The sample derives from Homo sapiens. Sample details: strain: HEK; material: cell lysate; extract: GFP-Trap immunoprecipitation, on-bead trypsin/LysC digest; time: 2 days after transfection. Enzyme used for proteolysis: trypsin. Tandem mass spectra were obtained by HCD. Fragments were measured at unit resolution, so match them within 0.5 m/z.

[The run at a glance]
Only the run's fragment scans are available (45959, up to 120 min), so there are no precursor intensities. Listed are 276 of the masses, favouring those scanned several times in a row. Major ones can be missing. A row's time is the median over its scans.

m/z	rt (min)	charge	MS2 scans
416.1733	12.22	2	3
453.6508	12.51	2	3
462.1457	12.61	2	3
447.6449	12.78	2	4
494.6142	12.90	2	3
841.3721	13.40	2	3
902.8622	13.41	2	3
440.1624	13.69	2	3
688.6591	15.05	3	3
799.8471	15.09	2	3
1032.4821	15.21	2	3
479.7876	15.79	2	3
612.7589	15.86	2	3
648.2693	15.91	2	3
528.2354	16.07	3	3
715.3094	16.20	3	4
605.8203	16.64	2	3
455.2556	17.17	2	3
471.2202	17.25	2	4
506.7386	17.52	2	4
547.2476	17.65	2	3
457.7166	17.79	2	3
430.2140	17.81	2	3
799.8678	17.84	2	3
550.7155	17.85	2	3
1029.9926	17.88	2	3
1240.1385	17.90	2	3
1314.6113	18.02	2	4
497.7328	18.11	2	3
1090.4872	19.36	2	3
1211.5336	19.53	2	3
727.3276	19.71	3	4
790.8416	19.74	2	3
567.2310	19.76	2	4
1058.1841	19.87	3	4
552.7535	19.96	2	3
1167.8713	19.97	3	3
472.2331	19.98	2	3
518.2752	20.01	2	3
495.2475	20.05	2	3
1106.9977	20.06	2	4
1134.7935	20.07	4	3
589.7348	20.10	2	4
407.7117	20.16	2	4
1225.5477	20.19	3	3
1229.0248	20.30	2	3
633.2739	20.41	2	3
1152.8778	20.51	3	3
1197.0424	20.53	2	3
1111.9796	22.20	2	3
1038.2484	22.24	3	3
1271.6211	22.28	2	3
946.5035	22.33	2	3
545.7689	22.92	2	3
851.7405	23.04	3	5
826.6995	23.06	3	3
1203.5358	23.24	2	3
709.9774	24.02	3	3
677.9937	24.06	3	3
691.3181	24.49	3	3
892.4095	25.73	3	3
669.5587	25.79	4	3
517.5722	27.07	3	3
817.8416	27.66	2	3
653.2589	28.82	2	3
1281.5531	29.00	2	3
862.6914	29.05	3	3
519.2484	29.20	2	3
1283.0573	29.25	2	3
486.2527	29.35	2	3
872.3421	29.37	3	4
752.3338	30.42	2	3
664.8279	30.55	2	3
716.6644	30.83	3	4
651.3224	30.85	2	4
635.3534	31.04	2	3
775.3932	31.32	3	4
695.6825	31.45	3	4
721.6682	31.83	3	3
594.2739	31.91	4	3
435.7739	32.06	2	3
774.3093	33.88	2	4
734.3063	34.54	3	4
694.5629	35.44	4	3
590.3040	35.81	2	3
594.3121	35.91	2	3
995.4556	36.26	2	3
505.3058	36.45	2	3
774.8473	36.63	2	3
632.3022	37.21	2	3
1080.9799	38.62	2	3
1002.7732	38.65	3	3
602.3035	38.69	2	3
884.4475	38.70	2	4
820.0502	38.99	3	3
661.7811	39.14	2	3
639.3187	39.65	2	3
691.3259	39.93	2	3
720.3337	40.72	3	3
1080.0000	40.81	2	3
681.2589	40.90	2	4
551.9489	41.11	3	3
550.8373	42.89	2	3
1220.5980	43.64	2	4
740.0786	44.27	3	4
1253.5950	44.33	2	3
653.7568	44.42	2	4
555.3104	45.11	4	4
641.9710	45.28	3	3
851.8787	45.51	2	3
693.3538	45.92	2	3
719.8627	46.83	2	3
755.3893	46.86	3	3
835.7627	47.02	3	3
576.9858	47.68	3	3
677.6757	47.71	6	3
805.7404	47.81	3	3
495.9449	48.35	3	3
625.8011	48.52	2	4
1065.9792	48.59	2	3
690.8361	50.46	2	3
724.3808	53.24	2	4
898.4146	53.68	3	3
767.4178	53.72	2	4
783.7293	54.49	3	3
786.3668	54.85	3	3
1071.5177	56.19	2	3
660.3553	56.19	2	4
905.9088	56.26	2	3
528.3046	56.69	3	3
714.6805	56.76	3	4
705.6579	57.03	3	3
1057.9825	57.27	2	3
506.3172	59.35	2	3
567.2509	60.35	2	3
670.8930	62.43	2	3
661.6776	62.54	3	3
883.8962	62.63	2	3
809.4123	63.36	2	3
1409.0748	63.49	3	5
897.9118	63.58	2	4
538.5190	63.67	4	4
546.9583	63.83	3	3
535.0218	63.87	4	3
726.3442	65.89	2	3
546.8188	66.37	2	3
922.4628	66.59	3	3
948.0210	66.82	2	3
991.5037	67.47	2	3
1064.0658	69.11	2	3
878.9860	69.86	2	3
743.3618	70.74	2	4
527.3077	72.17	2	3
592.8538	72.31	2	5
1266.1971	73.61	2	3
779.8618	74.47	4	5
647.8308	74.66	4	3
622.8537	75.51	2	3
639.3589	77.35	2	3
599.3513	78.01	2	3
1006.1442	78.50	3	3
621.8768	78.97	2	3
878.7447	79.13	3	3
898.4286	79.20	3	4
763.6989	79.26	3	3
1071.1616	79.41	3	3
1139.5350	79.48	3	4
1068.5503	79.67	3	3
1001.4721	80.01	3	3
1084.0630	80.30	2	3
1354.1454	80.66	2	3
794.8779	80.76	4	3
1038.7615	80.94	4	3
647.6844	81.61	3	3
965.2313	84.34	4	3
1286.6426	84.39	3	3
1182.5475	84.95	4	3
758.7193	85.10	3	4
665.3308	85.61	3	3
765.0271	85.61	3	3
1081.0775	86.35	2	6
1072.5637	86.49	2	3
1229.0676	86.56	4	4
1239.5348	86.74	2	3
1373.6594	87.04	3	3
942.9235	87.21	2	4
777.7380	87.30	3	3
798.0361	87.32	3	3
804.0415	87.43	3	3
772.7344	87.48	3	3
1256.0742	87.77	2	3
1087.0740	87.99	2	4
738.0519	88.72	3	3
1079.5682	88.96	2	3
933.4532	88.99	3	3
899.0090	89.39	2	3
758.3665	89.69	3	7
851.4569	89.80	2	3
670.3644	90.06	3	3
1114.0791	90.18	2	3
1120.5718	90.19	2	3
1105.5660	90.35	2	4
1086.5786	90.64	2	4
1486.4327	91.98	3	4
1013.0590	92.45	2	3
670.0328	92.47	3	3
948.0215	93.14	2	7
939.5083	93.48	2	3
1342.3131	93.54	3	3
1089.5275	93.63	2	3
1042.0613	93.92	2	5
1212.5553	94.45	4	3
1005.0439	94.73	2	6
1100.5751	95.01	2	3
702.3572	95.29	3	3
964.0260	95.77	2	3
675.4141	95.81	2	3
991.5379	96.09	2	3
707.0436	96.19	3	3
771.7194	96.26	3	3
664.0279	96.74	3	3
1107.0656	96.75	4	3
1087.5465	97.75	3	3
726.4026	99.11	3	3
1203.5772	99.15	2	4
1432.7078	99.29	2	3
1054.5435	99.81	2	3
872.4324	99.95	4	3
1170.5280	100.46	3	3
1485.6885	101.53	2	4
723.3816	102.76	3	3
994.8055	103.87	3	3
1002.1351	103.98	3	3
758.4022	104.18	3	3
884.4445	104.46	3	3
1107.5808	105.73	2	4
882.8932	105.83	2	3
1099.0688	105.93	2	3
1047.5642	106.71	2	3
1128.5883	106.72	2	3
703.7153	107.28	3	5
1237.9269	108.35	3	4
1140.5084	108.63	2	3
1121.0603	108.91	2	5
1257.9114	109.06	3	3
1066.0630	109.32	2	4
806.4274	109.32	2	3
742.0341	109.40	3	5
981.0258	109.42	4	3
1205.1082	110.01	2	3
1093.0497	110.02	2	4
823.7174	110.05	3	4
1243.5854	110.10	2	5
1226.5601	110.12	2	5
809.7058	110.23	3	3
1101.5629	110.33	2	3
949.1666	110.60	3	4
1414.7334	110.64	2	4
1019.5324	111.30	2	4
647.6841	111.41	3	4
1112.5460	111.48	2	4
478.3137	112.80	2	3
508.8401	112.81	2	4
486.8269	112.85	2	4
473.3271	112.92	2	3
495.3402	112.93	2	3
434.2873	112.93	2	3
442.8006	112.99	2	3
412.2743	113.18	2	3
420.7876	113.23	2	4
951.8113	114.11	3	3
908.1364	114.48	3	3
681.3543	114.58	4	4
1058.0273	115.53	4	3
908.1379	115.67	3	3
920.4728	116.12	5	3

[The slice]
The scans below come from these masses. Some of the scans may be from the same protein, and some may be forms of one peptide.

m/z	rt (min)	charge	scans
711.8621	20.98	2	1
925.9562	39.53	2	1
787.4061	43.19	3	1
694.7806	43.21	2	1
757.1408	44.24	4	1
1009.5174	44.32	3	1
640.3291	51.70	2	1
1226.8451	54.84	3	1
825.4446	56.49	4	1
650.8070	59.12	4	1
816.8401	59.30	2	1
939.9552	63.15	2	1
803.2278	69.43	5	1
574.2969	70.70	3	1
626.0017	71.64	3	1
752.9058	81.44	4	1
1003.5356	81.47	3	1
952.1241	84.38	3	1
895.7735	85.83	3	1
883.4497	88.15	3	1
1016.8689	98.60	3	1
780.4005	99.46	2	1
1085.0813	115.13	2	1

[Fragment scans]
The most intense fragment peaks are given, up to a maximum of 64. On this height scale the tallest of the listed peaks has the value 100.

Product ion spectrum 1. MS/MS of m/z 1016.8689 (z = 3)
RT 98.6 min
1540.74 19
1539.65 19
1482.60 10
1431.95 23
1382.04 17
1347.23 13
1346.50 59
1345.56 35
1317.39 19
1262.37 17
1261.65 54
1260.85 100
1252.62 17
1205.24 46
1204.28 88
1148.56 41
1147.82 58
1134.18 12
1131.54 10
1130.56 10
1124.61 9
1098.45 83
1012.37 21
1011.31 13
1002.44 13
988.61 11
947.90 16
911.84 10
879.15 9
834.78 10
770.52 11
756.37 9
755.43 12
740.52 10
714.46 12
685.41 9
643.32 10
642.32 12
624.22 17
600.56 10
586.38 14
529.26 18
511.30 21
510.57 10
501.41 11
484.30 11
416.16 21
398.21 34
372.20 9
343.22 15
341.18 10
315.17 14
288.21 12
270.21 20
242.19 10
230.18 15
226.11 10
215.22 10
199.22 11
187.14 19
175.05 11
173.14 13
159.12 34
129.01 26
Assignment: SVTAGIIIVGDEILKGHTQDTNTFFLCR
Est. probability: 0.90
Protein: FAD synthase (FLAD1, Q8NFF5)
Fragment matches: {"175.05": "y1", "685.41": "y5", "343.22": "y5++", "501.41": "y8++", "1345.56": "y11", "1482.60": "y12", "1539.65": "y13", "770.52": "y13++", "947.90": "y16++", "1012.37": "y17++", "1098.45": "y19++", "1147.82": "y20++", "1204.28": "y21++", "1260.85": "y22++", "1317.39": "y23++", "1431.95": "y26++", "187.14": "b2", "288.21": "b3", "416.16": "b5", "529.26": "b6", "642.32": "b7", "341.18": "b4-H2O", "398.21": "b5-H2O", "511.30": "b6-H2O", "159.12": "a2", "755.43": "b8 or b15++", "834.78": "y14++ or y22-H2O+++", "1540.74": "y13 isotope"}

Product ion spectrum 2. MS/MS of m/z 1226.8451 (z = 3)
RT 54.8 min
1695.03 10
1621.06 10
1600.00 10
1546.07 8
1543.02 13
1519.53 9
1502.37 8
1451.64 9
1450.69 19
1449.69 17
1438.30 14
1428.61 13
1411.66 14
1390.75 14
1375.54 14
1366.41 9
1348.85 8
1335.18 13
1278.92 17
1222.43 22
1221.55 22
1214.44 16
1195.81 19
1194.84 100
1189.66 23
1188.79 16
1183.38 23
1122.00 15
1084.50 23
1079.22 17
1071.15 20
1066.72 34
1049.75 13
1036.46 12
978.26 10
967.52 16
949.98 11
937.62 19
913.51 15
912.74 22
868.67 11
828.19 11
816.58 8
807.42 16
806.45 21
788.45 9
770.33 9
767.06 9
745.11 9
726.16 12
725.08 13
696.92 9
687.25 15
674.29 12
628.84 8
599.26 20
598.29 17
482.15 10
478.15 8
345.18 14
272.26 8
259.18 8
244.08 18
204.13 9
Assignment: TRQPDAKDGDSYDPYDFS(ph)DTEEEMPQVHTPK
Est. probability: 0.55
Lower-ranked matches: TRQPDAKDGDSYDPYDFSDT(ph)EEEMPQVHTPK, 0.20; TRQPDAKDGDSYDPY(ph)DFSDTEEEMPQVHTPK, 0.05
Protein: DNA replication licensing factor MCM3 (MCM3, P25205)
Fragment matches (best match): {"244.08": "y2", "345.18": "y3", "482.15": "y4", "806.45": "y7", "937.62": "y8", "598.29": "b5", "1084.50": "b10", "1449.69": "b13", "788.45": "y7-H2O", "1335.18": "y23-H3PO4++", "912.74": "b8 or b16++"}

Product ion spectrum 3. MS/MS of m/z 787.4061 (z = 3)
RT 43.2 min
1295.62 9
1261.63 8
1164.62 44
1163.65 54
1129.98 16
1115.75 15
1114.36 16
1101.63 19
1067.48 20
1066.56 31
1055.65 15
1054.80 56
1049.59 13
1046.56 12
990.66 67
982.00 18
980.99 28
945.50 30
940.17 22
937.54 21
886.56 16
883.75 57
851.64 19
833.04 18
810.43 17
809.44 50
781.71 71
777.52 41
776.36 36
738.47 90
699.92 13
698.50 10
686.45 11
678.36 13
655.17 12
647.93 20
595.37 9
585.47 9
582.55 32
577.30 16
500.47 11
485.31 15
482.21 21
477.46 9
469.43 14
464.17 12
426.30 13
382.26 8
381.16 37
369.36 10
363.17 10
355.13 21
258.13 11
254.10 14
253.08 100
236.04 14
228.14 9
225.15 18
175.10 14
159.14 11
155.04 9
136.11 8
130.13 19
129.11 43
Assignment: DHQTITIQEMPEKAPAGQLPR
Est. probability: 0.99
Protein: DNA replication licensing factor MCM3 (MCM3, P25205)
Fragment matches: {"175.10": "y1", "738.47": "y7", "937.54": "y9", "1163.65": "y11", "582.55": "y11++", "833.04": "y15++", "883.75": "y16++", "940.17": "y17++", "990.66": "y18++", "1054.80": "y19++", "253.08": "b2", "381.16": "b3", "482.21": "b4", "595.37": "b5", "363.17": "b3-H2O", "464.17": "b4-H2O", "577.30": "b5-H2O", "678.36": "b6-H2O", "851.64": "b15-H2O++", "225.15": "a2", "469.43": "b8++ or y9++", "647.93": "b11++ or y12++", "776.36": "y14++ or b13++", "809.44": "y8 or b7", "1049.59": "y10-NH3 or b9-NH3", "1066.56": "b9 or y10", "781.71": "p-H2O+++", "382.26": "b3 isotope", "1164.62": "y11 isotope"}

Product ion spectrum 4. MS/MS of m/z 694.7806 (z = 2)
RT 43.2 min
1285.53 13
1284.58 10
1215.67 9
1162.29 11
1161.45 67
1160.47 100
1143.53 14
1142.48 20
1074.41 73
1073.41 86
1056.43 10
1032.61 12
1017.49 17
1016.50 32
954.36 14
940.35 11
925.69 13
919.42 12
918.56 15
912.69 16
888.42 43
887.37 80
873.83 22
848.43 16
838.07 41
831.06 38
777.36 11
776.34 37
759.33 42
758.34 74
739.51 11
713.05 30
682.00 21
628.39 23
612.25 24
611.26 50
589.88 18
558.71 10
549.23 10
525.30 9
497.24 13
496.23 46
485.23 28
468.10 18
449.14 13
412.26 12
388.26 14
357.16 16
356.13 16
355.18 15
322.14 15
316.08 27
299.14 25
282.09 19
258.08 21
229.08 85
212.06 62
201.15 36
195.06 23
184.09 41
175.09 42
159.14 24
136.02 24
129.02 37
Assignment: NNSGEEFDCAFR
Est. probability: 0.90
Protein: RNA cytosine C(5)-methyltransferase NSUN2 (NSUN2, Q08J23)
Fragment matches: {"175.09": "y1", "322.14": "y2", "496.23": "y4", "611.26": "y5", "758.34": "y6", "887.37": "y7", "1016.50": "y8", "1073.41": "y9", "1160.47": "y10", "229.08": "b2", "316.08": "b3", "1056.43": "y9-NH3", "1142.48": "y10-H2O", "212.06": "b2-NH3", "299.14": "b3-NH3", "355.18": "b4-H2O", "356.13": "b4-NH3", "485.23": "b5-NH3", "201.15": "a2", "497.24": "y4 isotope", "612.25": "y5 isotope", "759.33": "y6 isotope", "888.42": "y7 isotope", "1017.49": "y8 isotope", "1074.41": "y9 isotope", "1143.53": "y10-H2O isotope", "1161.45": "y10 isotope"}

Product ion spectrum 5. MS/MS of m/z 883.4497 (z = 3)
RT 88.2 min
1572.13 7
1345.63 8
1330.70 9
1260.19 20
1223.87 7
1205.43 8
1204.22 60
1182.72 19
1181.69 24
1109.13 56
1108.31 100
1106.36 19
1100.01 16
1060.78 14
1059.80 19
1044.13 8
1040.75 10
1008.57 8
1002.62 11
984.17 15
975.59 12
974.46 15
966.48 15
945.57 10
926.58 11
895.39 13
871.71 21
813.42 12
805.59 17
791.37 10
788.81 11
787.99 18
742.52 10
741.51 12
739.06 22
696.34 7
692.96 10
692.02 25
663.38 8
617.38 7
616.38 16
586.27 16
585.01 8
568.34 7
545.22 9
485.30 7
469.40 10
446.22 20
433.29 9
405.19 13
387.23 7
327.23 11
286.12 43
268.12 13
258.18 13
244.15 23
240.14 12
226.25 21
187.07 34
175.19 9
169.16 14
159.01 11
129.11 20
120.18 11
Assignment: EGVFPDNFAVQ(deam)INELDKDFPKPK
Est. probability: 0.70
Lower-ranked matches: EGVFPDN(deam)FAVQINELDKDFPKPK, 0.10
Protein: CD2-associated protein (CD2AP, Q9Y5K6), if the peptide is right
Fragment matches (best match): {"244.15": "y2", "469.40": "y4", "616.38": "y5", "974.46": "y8", "1330.70": "y11", "945.57": "y16++", "1002.62": "y17++", "1108.31": "y19++", "1260.19": "y22++", "187.07": "b2", "286.12": "b3", "433.29": "b4", "895.39": "b16++", "129.11": "y1-H2O", "268.12": "b3-H2O", "159.01": "a2", "258.18": "a3", "405.19": "a4", "120.18": "F immonium", "617.38": "y5 isotope", "975.59": "y8 isotope"}

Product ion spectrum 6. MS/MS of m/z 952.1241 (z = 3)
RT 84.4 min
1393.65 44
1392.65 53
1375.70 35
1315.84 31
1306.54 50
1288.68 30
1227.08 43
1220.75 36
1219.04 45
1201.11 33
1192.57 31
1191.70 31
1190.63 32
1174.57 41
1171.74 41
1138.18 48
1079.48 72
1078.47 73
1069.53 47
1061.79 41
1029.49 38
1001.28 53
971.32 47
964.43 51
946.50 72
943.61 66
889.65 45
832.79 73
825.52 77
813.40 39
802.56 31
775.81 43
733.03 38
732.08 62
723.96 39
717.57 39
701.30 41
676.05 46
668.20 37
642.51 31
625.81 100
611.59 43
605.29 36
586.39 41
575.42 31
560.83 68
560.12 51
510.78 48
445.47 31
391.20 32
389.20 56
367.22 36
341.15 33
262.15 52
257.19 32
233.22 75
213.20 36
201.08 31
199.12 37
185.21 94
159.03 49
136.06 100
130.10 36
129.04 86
Assignment: WGDWRPHLAMVLSNLNNNMDVESR
Est. probability: 0.99
Protein: Protein transport protein Sec16A (SEC16A, O15027)
Fragment matches: {"262.15": "y2", "391.20": "y3", "605.29": "y5", "964.43": "y8", "1078.47": "y9", "1392.65": "y12", "1029.49": "y18++", "1306.54": "y22++", "701.30": "b5", "625.81": "b10++", "732.08": "b12++", "775.81": "b13++", "832.79": "b14++ or y21+++", "159.03": "W immonium", "1393.65": "y12 isotope"}

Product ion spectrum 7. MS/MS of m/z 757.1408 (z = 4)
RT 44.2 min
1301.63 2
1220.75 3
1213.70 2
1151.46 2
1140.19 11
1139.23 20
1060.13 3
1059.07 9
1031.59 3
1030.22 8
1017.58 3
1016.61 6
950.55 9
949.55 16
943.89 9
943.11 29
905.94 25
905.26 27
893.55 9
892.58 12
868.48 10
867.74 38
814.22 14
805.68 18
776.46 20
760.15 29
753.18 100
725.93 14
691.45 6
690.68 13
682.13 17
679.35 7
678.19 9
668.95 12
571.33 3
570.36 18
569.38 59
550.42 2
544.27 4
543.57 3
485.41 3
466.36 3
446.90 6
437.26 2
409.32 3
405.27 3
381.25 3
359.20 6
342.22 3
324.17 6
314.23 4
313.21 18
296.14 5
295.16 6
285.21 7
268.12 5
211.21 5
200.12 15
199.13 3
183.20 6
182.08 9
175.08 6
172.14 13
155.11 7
Assignment: QAILGEHPSSFRHDGYGSHGPLLPLPSR
Est. probability: 0.99
Protein: Heterogeneous nuclear ribonucleoprotein L-like (HNRNPLL, Q8WVV9)
Fragment matches: {"175.08": "y1", "359.20": "y3", "569.38": "y5", "892.58": "y8", "446.90": "y8++", "949.55": "y9", "725.93": "y14++", "1139.23": "y21++", "805.68": "y22+++", "867.74": "y24+++", "905.26": "y25+++", "943.11": "y26+++", "200.12": "b2", "313.21": "b3", "1213.70": "y12-NH3", "182.08": "b2-H2O", "295.16": "b3-H2O", "409.32": "b4-NH3", "1030.22": "b19-H2O++", "172.14": "a2", "570.36": "y5 isotope", "893.55": "y8 isotope", "950.55": "y9 isotope"}

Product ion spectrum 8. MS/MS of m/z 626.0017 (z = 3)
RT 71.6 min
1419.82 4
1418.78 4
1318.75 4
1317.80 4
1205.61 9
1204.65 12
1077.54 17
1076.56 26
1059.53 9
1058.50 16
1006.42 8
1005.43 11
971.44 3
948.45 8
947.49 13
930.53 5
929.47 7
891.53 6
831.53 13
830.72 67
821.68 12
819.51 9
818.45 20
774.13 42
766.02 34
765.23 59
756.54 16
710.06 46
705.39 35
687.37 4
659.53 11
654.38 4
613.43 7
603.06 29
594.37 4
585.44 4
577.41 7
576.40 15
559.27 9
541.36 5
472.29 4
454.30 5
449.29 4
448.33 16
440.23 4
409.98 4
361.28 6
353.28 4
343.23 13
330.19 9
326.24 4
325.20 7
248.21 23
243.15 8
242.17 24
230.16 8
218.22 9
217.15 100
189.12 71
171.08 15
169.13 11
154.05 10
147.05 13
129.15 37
Assignment: SEIQTLKEEIEQSLTK
Est. probability: 0.99
Protein: E3 ubiquitin/ISG15 ligase TRIM25 (TRIM25, Q14258)
Fragment matches: {"147.05": "y1", "248.21": "y2", "361.28": "y3", "448.33": "y4", "576.40": "y5", "705.39": "y6", "353.28": "y6++", "818.45": "y7", "409.98": "y7++", "947.49": "y8", "1076.56": "y9", "1204.65": "y10", "603.06": "y10++", "1317.80": "y11", "659.53": "y11++", "1418.78": "y12", "710.06": "y12++", "774.13": "y13++", "830.72": "y14++", "217.15": "b2", "330.19": "b3", "559.27": "b5", "929.47": "b8", "1058.50": "b9", "129.15": "y1-H2O", "230.16": "y2-H2O", "343.23": "y3-H2O", "687.37": "y6-H2O", "821.68": "y14-H2O++", "541.36": "b5-H2O", "654.38": "b6-H2O", "189.12": "a2", "449.29": "y4 isotope", "819.51": "y7 isotope", "948.45": "y8 isotope", "1059.53": "b9 isotope", "1077.54": "y9 isotope", "1205.61": "y10 isotope", "1318.75": "y11 isotope"}

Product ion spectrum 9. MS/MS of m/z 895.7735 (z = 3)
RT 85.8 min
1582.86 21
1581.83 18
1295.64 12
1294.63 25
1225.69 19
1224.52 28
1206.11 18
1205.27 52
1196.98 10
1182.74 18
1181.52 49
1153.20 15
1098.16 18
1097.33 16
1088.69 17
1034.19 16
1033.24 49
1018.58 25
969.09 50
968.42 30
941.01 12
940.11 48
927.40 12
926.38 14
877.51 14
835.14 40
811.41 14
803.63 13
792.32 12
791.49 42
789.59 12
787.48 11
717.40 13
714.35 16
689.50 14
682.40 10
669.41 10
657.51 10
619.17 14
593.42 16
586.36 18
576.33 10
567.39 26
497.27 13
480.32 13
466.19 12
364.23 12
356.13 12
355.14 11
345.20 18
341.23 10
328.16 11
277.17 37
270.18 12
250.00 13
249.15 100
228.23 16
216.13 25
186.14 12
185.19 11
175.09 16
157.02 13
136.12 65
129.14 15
Assignment: YISQEEGPLSPFLGQLDEDYRTK
Est. probability: 0.99
Protein: Zinc finger protein 318 (ZNF318, Q5VUA4)
Fragment matches: {"567.39": "y4", "682.40": "y5", "811.41": "y6", "926.38": "y7", "1224.52": "y10", "669.41": "y11++", "1581.83": "y13", "791.49": "y13++", "835.14": "y14++", "940.11": "y16++", "968.42": "y17++", "1033.24": "y18++", "1205.27": "y21++", "277.17": "b2", "364.23": "b3", "129.14": "y1-H2O", "1088.69": "y19-H2O++", "249.15": "a2", "136.12": "Y immonium", "1225.69": "y10 isotope", "1582.86": "y13 isotope"}

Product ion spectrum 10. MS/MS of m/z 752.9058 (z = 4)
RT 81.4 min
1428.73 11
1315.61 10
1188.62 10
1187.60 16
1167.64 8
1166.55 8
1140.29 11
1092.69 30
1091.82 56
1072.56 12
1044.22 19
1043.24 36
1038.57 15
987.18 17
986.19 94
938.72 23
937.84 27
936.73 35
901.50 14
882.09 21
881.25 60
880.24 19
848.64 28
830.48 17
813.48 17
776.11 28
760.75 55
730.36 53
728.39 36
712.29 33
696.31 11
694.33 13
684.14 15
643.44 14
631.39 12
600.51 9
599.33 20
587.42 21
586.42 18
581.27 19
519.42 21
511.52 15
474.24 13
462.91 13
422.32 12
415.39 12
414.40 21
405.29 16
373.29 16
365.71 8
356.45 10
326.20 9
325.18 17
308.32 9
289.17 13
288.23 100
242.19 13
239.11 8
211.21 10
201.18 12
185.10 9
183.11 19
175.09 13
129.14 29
Assignment: THSTATMPPPINPILASLQHNSILTPTR
Est. probability: 0.99
Protein: Ubiquitin-associated protein 1 (UBAP1, Q9NZ09)
Fragment matches: {"175.09": "y1", "373.29": "y3", "474.24": "y4", "587.42": "y5", "901.50": "y8", "1038.57": "y9", "1166.55": "y10", "684.14": "y12++", "776.11": "y14++", "881.25": "y16++", "1043.24": "y19++", "1091.82": "y20++", "728.39": "y20+++", "1140.29": "y21++", "760.75": "y21+++", "239.11": "b2", "599.33": "b6", "730.36": "b7", "365.71": "b7++", "414.40": "b8++", "462.91": "b9++", "511.52": "b10++", "986.19": "b19++", "581.27": "b6-H2O", "712.29": "b7-H2O", "211.21": "a2", "600.51": "b6 isotope"}

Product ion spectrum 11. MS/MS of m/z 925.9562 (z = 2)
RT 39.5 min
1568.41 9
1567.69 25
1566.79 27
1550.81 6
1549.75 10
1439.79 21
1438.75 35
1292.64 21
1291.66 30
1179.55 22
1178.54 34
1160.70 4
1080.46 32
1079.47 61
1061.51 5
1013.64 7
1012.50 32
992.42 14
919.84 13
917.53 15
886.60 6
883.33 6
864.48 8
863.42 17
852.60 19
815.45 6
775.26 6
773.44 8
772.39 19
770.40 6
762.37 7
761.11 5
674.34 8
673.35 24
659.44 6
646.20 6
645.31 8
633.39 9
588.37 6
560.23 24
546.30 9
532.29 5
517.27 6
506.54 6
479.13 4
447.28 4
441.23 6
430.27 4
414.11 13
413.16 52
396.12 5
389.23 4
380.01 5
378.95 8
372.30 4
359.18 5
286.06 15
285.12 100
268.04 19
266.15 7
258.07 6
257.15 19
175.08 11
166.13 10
Assignment: FHQFLVSETESGNISR
Est. probability: 0.99
Protein: RNA cytosine C(5)-methyltransferase NSUN2 (NSUN2, Q08J23)
Fragment matches: {"175.08": "y1", "546.30": "y5", "633.39": "y6", "762.37": "y7", "863.42": "y8", "992.42": "y9", "1079.47": "y10", "1178.54": "y11", "1291.66": "y12", "1438.75": "y13", "1566.79": "y14", "852.60": "y15++", "285.12": "b2", "413.16": "b3", "560.23": "b4", "673.35": "b5", "772.39": "b6", "1549.75": "y14-NH3", "268.04": "b2-NH3", "396.12": "b3-NH3", "257.15": "a2", "532.29": "a4", "645.31": "a5", "414.11": "b3 isotope", "674.34": "b5 isotope", "773.44": "b6 isotope", "864.48": "y8 isotope", "1080.46": "y10 isotope", "1179.55": "y11 isotope", "1292.64": "y12 isotope", "1439.79": "y13 isotope", "1550.81": "y14-NH3 isotope", "1567.69": "y14 isotope"}

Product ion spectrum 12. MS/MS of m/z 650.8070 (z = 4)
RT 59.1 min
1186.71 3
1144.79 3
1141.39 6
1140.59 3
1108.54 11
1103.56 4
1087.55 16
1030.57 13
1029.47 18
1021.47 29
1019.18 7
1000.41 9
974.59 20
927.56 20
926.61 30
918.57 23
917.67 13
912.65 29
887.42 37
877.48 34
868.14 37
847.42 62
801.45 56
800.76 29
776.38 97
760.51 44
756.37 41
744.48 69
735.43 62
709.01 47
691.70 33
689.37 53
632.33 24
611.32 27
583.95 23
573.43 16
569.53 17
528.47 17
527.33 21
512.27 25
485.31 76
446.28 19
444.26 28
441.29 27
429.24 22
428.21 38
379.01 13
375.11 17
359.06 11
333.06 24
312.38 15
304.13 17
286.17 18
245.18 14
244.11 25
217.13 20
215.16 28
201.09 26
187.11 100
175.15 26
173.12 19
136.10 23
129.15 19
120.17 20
Assignment: ESLREADLDHYSAIIMDEAHER
Est. probability: 0.99
Protein: Pre-mRNA-splicing factor ATP-dependent RNA helicase PRP16 (DHX38, Q92620)
Fragment matches: {"175.15": "y1", "304.13": "y2", "441.29": "y3", "512.27": "y4", "756.37": "y6", "379.01": "y6++", "887.42": "y7", "1000.41": "y8", "217.13": "b2", "801.45": "b7", "1029.47": "b9", "583.95": "b10++", "709.01": "b12++", "744.48": "b13++", "800.76": "b14++", "286.17": "y2-H2O", "735.43": "b13-H2O++", "444.26": "y7++ or b11+++", "136.10": "Y immonium", "1030.57": "b9 isotope"}

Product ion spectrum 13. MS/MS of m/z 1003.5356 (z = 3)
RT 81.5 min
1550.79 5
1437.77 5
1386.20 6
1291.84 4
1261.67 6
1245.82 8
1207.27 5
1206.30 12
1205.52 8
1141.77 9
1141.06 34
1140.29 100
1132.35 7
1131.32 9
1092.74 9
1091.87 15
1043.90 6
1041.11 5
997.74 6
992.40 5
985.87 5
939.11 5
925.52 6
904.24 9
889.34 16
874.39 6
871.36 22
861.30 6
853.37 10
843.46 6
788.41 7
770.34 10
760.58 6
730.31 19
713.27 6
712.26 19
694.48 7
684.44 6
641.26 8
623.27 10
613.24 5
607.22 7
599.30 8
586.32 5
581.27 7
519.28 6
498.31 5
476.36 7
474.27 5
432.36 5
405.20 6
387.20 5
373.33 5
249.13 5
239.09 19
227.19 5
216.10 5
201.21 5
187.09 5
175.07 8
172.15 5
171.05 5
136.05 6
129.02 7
Same neutral mass as scan 10, in a different charge state and at about the same time. The peaks in common include scan 10's b6, b7, y1, y3, y4, y20++, y21++ and y21+++.
Assignment: THSTATMPPPINPILASLQHNSILTPTR
Est. probability: 0.90
Protein: Ubiquitin-associated protein 1 (UBAP1, Q9NZ09)
Fragment matches: {"175.07": "y1", "373.33": "y3", "187.09": "y3++", "474.27": "y4", "1437.77": "y13", "1550.79": "y14", "1091.87": "y20++", "1140.29": "y21++", "760.58": "y21+++", "1205.52": "y22++", "1291.84": "y24++", "239.09": "b2", "498.31": "b5", "599.30": "b6", "730.31": "b7", "1261.67": "y11-H2O", "1131.32": "y21-H2O++", "889.34": "y25-H2O+++", "581.27": "b6-H2O", "712.26": "b7-H2O", "770.34": "y7-NH3 or b22+++", "997.74": "p-H2O+++", "713.27": "b7-H2O isotope"}

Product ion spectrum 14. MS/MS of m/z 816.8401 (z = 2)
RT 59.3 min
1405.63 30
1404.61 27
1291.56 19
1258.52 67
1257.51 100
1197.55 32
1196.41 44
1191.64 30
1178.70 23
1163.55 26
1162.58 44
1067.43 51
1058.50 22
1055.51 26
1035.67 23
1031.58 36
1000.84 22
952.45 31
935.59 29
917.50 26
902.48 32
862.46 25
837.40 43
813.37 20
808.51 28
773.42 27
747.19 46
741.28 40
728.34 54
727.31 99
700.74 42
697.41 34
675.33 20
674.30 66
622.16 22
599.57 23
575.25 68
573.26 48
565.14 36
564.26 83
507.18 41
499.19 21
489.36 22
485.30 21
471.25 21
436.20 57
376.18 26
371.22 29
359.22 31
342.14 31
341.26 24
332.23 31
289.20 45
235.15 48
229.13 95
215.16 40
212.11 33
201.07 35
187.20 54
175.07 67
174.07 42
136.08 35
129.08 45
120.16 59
Assignment: NNFCGVGICYGS[-18.0106]M[+15.9949]NR
Est. probability: 0.35
Protein: E3 ubiquitin/ISG15 ligase TRIM25 (TRIM25, Q14258), if the peptide is right
Fragment matches: {"175.07": "y1", "289.20": "y2", "436.20": "y3", "471.25": "y8++", "1257.51": "y12", "1404.61": "y13", "229.13": "b2", "376.18": "b3", "212.11": "b2-NH3", "674.30": "b7-H2O", "201.07": "a2", "120.16": "F immonium", "136.08": "Y immonium", "675.33": "b7-H2O isotope", "1258.52": "y12 isotope"}

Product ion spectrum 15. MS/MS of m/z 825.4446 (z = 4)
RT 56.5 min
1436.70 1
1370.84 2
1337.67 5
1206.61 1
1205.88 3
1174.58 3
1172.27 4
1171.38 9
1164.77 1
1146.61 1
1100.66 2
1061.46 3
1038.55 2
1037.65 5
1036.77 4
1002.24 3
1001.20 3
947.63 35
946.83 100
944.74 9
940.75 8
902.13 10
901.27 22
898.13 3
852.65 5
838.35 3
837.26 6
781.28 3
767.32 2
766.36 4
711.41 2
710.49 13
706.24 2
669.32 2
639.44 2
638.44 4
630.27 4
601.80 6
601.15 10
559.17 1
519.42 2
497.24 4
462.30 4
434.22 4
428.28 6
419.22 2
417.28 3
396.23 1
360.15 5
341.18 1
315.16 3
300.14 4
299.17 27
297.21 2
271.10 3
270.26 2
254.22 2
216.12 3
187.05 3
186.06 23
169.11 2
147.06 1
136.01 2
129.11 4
Assignment: ANLYPPSNTPGDALSPGGGLRPNGQTKPLPALK
Est. probability: 0.99
Protein: Egl nine homolog 1 (EGLN1, Q9GZT9)
Fragment matches: {"428.28": "y4", "638.44": "y6", "710.49": "y13++", "852.65": "y17++", "901.27": "y18++", "601.15": "y18+++", "944.74": "y19++", "1036.77": "y21++", "1171.38": "y24++", "946.83": "y29+++", "186.06": "b2", "299.17": "b3", "462.30": "b4", "129.11": "y1-H2O", "136.01": "Y immonium", "639.44": "y6 isotope"}

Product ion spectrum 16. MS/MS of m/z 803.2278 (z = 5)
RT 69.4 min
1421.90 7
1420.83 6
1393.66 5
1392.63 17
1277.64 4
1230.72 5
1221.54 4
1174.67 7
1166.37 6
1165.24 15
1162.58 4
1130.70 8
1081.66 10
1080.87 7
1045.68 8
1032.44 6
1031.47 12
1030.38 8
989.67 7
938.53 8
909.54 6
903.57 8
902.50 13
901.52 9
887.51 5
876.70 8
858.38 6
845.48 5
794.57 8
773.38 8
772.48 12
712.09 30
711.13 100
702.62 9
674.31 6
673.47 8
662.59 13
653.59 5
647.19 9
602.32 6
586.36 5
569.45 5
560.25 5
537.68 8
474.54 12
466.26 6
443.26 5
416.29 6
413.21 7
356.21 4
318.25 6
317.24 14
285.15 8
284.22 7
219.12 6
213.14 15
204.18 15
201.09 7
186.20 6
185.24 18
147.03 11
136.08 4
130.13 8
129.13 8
Assignment: FHQFLVSETESGNISRQEAVSMIPPLLLNVRPHHK with an M+1 precursor
Est. probability: 0.98
Protein: RNA cytosine C(5)-methyltransferase NSUN2 (NSUN2, Q08J23)
Fragment matches: {"147.03": "y1", "284.22": "y2", "887.51": "y7", "662.59": "y11++", "1420.83": "y12", "711.13": "y12++", "876.70": "y15++", "285.15": "b2", "413.21": "b3", "560.25": "b4", "673.47": "b5", "772.48": "b6", "1130.70": "b20++", "129.13": "y1-H2O", "1165.24": "b21-H2O++", "1230.72": "b22-H2O++", "1277.64": "a11"}

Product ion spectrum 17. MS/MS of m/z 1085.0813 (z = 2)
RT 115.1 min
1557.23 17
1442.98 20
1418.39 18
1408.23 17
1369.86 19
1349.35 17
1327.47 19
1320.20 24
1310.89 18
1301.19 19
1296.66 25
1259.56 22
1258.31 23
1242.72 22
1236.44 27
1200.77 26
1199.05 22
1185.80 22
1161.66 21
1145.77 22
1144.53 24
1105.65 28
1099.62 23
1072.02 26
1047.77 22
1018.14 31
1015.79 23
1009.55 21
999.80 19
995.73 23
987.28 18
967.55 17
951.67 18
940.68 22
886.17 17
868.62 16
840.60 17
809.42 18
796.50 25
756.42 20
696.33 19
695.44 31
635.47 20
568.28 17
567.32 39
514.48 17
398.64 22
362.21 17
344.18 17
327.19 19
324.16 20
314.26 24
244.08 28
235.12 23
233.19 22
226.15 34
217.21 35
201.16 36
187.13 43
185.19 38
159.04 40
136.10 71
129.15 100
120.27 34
Assignment: no confident match

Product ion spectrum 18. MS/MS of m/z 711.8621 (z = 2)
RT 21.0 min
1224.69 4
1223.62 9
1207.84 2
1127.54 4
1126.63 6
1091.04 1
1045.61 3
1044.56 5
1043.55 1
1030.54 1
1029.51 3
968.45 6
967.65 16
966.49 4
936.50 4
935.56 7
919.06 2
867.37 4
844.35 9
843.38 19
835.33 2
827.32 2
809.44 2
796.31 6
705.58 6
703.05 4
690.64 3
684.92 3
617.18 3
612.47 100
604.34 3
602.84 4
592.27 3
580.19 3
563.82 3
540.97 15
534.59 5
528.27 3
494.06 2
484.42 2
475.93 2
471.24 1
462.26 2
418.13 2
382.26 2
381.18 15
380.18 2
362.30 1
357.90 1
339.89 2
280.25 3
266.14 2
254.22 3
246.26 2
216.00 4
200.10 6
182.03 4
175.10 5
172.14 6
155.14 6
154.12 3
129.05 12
Assignment: AKPPADPAAAASPCR
Est. probability: 0.90
Protein: Egl nine homolog 1 (EGLN1, Q9GZT9)
Fragment matches: {"175.10": "y1", "462.26": "y4", "604.34": "y6", "843.38": "y9", "1029.51": "y11", "1126.63": "y12", "563.82": "y12++", "1223.62": "y13", "612.47": "y13++", "200.10": "b2", "580.19": "b6", "182.03": "b2-H2O", "280.25": "b3-NH3", "172.14": "a2", "844.35": "y9 isotope", "1224.69": "y13 isotope"}

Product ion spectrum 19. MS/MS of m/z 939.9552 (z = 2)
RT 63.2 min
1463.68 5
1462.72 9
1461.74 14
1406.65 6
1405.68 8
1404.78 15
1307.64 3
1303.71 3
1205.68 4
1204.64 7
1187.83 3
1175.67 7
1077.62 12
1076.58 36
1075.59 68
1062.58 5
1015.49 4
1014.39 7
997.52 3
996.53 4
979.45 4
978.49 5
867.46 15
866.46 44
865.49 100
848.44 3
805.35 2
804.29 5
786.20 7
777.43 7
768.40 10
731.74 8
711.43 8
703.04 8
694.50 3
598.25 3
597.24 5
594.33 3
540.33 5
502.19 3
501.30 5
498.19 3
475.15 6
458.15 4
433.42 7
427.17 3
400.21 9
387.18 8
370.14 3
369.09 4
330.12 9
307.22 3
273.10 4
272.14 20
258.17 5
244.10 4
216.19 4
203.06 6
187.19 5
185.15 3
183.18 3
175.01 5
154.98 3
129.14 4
Assignment: DSSQGPCEPLPGPLTQPR
Est. probability: 0.90
Protein: Protein transport protein Sec16A (SEC16A, O15027)
Fragment matches: {"272.14": "y2", "400.21": "y3", "501.30": "y4", "711.43": "y6", "768.40": "y7", "865.49": "y8", "978.49": "y9", "1075.59": "y10", "1204.64": "y11", "1307.64": "y12", "1404.78": "y13", "703.04": "y13++", "1461.74": "y14", "203.06": "b2", "475.15": "b5", "804.29": "b8", "1014.39": "b10", "597.24": "y5-NH3", "848.44": "y8-NH3", "185.15": "b2-H2O", "458.15": "b5-NH3", "786.20": "b8-H2O", "996.53": "b10-H2O", "805.35": "b8 isotope", "866.46": "y8 isotope", "1015.49": "b10 isotope", "1076.58": "y10 isotope", "1205.68": "y11 isotope", "1405.68": "y13 isotope", "1462.72": "y14 isotope"}

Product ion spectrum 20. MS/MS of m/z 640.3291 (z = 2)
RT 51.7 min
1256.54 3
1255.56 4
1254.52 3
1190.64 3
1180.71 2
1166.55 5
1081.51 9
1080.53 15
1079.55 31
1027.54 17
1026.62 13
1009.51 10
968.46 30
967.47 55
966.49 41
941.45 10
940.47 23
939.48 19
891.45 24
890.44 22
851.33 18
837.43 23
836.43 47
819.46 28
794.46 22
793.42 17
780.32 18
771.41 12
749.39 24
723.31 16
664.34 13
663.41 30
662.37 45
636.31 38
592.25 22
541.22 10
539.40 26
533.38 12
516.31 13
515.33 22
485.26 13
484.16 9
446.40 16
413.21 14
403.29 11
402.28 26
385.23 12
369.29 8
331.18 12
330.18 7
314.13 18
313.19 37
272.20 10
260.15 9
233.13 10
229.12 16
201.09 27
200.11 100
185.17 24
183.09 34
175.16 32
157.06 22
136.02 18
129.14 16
Assignment: LAQMSICSSLAR
Est. probability: 0.90
Protein: 3'(2'),5'-bisphosphate nucleotidase 1 (BPNT1, O95861)
Fragment matches: {"175.16": "y1", "446.40": "y4", "533.38": "y5", "636.31": "y6", "749.39": "y7", "836.43": "y8", "967.47": "y9", "484.16": "y9++", "1166.55": "y11", "185.17": "b2", "313.19": "b3", "229.12": "y2-NH3", "515.33": "y5-H2O", "157.06": "y1-H2O or a2", "837.43": "y8 isotope", "968.46": "y9 isotope"}

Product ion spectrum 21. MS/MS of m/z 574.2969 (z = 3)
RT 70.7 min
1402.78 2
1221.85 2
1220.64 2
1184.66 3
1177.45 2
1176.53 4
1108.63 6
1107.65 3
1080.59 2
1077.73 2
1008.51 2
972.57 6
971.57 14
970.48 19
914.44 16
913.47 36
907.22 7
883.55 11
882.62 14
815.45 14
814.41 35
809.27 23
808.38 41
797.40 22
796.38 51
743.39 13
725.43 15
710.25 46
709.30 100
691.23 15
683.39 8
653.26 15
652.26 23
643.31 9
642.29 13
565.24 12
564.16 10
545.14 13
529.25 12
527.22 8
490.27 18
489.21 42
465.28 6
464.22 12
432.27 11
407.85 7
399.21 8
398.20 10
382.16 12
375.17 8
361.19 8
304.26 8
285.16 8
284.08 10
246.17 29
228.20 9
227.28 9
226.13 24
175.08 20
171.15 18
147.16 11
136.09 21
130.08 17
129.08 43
Assignment: MLHFLTAVVGSTCDVK
Est. probability: 0.90
Protein: Ataxin-2-like protein (ATXN2L, Q8WWM7)
Fragment matches: {"147.16": "y1", "246.17": "y2", "361.19": "y3", "464.22": "y4", "565.24": "y5", "652.26": "y6", "709.30": "y7", "808.38": "y8", "382.16": "b3", "529.25": "b4", "642.29": "b5", "743.39": "b6", "814.41": "b7", "407.85": "b7++", "913.47": "b8", "129.08": "y1-H2O", "691.23": "y7-H2O", "725.43": "b6-H2O", "796.38": "b7-H2O", "710.25": "y7 isotope", "797.40": "b7-H2O isotope", "809.27": "y8 isotope", "815.45": "b7 isotope", "914.44": "b8 isotope"}

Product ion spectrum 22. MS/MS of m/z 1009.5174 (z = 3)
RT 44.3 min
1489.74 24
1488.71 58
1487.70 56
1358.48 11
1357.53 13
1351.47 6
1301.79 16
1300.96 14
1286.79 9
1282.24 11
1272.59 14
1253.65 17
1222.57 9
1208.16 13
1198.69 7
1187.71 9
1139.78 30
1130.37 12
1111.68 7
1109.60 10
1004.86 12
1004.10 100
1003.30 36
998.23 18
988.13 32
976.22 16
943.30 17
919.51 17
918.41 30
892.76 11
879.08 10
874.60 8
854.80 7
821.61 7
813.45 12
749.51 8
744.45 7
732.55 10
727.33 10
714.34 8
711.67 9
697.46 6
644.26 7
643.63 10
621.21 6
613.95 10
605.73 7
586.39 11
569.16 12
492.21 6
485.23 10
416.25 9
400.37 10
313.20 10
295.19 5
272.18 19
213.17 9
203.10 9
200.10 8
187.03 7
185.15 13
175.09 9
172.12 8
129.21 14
Assignment: no reliable match

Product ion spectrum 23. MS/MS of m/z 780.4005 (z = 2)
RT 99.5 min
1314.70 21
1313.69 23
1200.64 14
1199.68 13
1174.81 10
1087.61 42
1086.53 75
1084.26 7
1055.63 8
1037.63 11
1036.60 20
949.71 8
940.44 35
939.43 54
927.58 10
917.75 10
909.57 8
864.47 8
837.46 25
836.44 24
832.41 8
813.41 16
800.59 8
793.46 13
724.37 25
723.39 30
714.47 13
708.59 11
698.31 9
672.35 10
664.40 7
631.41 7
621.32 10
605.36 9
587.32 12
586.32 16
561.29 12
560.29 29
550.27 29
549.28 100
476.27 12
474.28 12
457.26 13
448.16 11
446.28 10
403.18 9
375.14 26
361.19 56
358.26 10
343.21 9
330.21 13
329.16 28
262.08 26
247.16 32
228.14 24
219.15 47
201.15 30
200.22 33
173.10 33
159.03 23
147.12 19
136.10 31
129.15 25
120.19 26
Assignment: VFNLFCLYGNIEK
Est. probability: 0.90
Protein: Heterogeneous nuclear ribonucleoprotein L-like (HNRNPLL, Q8WVV9)
Fragment matches: {"147.12": "y1", "560.29": "y5", "723.39": "y6", "836.44": "y7", "939.43": "y8", "1086.53": "y9", "1199.68": "y10", "1313.69": "y11", "247.16": "b2", "361.19": "b3", "474.28": "b4", "621.32": "b5", "837.46": "b7", "129.15": "y1-H2O", "343.21": "b3-H2O", "457.26": "b4-NH3", "219.15": "a2", "446.28": "a4", "120.19": "F immonium", "136.10": "Y immonium", "561.29": "y5 isotope", "940.44": "y8 isotope", "1087.61": "y9 isotope", "1314.70": "y11 isotope"}

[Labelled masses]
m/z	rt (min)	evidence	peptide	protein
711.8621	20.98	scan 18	AKPPADPAAAASPCR	EGLN1
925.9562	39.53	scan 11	FHQFLVSETESGNISR	NSUN2
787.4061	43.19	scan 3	DHQTITIQEMPEKAPAGQLPR	MCM3
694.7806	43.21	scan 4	NNSGEEFDCAFR	NSUN2
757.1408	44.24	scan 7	QAILGEHPSSFRHDGYGSHGPLLPLPSR	HNRNPLL
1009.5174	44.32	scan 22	no label	-
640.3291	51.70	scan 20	LAQMSICSSLAR	BPNT1
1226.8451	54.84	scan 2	TRQPDAKDGDSYDPYDFS(ph)DTEEEMPQVHTPK (site uncertain)	MCM3
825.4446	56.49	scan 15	ANLYPPSNTPGDALSPGGGLRPNGQTKPLPALK	EGLN1
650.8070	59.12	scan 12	ESLREADLDHYSAIIMDEAHER	DHX38
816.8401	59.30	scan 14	NNFCGVGICYGS[-18.0106]M[+15.9949]NR (only a guess)	TRIM25, if the peptide is right
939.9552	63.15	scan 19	DSSQGPCEPLPGPLTQPR	SEC16A
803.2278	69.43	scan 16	FHQFLVSETESGNISRQEAVSMIPPLLLNVRPHHK with an M+1 precursor	NSUN2
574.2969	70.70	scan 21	MLHFLTAVVGSTCDVK	ATXN2L
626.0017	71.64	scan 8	SEIQTLKEEIEQSLTK	TRIM25
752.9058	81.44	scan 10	THSTATMPPPINPILASLQHNSILTPTR	UBAP1
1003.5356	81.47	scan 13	THSTATMPPPINPILASLQHNSILTPTR	UBAP1
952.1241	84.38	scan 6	WGDWRPHLAMVLSNLNNNMDVESR	SEC16A
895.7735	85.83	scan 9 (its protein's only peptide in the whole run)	YISQEEGPLSPFLGQLDEDYRTK	ZNF318 (rests on one peptide)
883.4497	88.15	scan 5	EGVFPDNFAVQ(deam)INELDKDFPKPK (uncertain)	CD2AP, if the peptide is right
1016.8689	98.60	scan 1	SVTAGIIIVGDEILKGHTQDTNTFFLCR	FLAD1
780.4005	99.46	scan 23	VFNLFCLYGNIEK	HNRNPLL
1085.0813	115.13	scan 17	no label	-

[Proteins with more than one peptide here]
- Scans 2 and 3: 2 peptides of DNA replication licensing factor MCM3 (MCM3, P25205). These scans cover residues 195-215 and 694-724 of its 808 residues.
- Scans 4, 11 and 16: 3 peptides of RNA cytosine C(5)-methyltransferase NSUN2 (NSUN2, Q08J23). These scans cover residues 145-179 and 591-602 of its 767 residues.
- Scans 6 and 19: 2 peptides of Protein transport protein Sec16A (SEC16A, O15027). These scans cover residues 101-118 and 1698-1721 of its 2357 residues.
- Scans 7 and 23: 2 peptides of Heterogeneous nuclear ribonucleoprotein L-like (HNRNPLL, Q8WVV9). These scans cover residues 276-303 and 352-364 of its 542 residues.
- Scans 15 and 18: 2 peptides of Egl nine homolog 1 (EGLN1, Q9GZT9). These scans cover residues 114-128 and 160-192 of its 426 residues.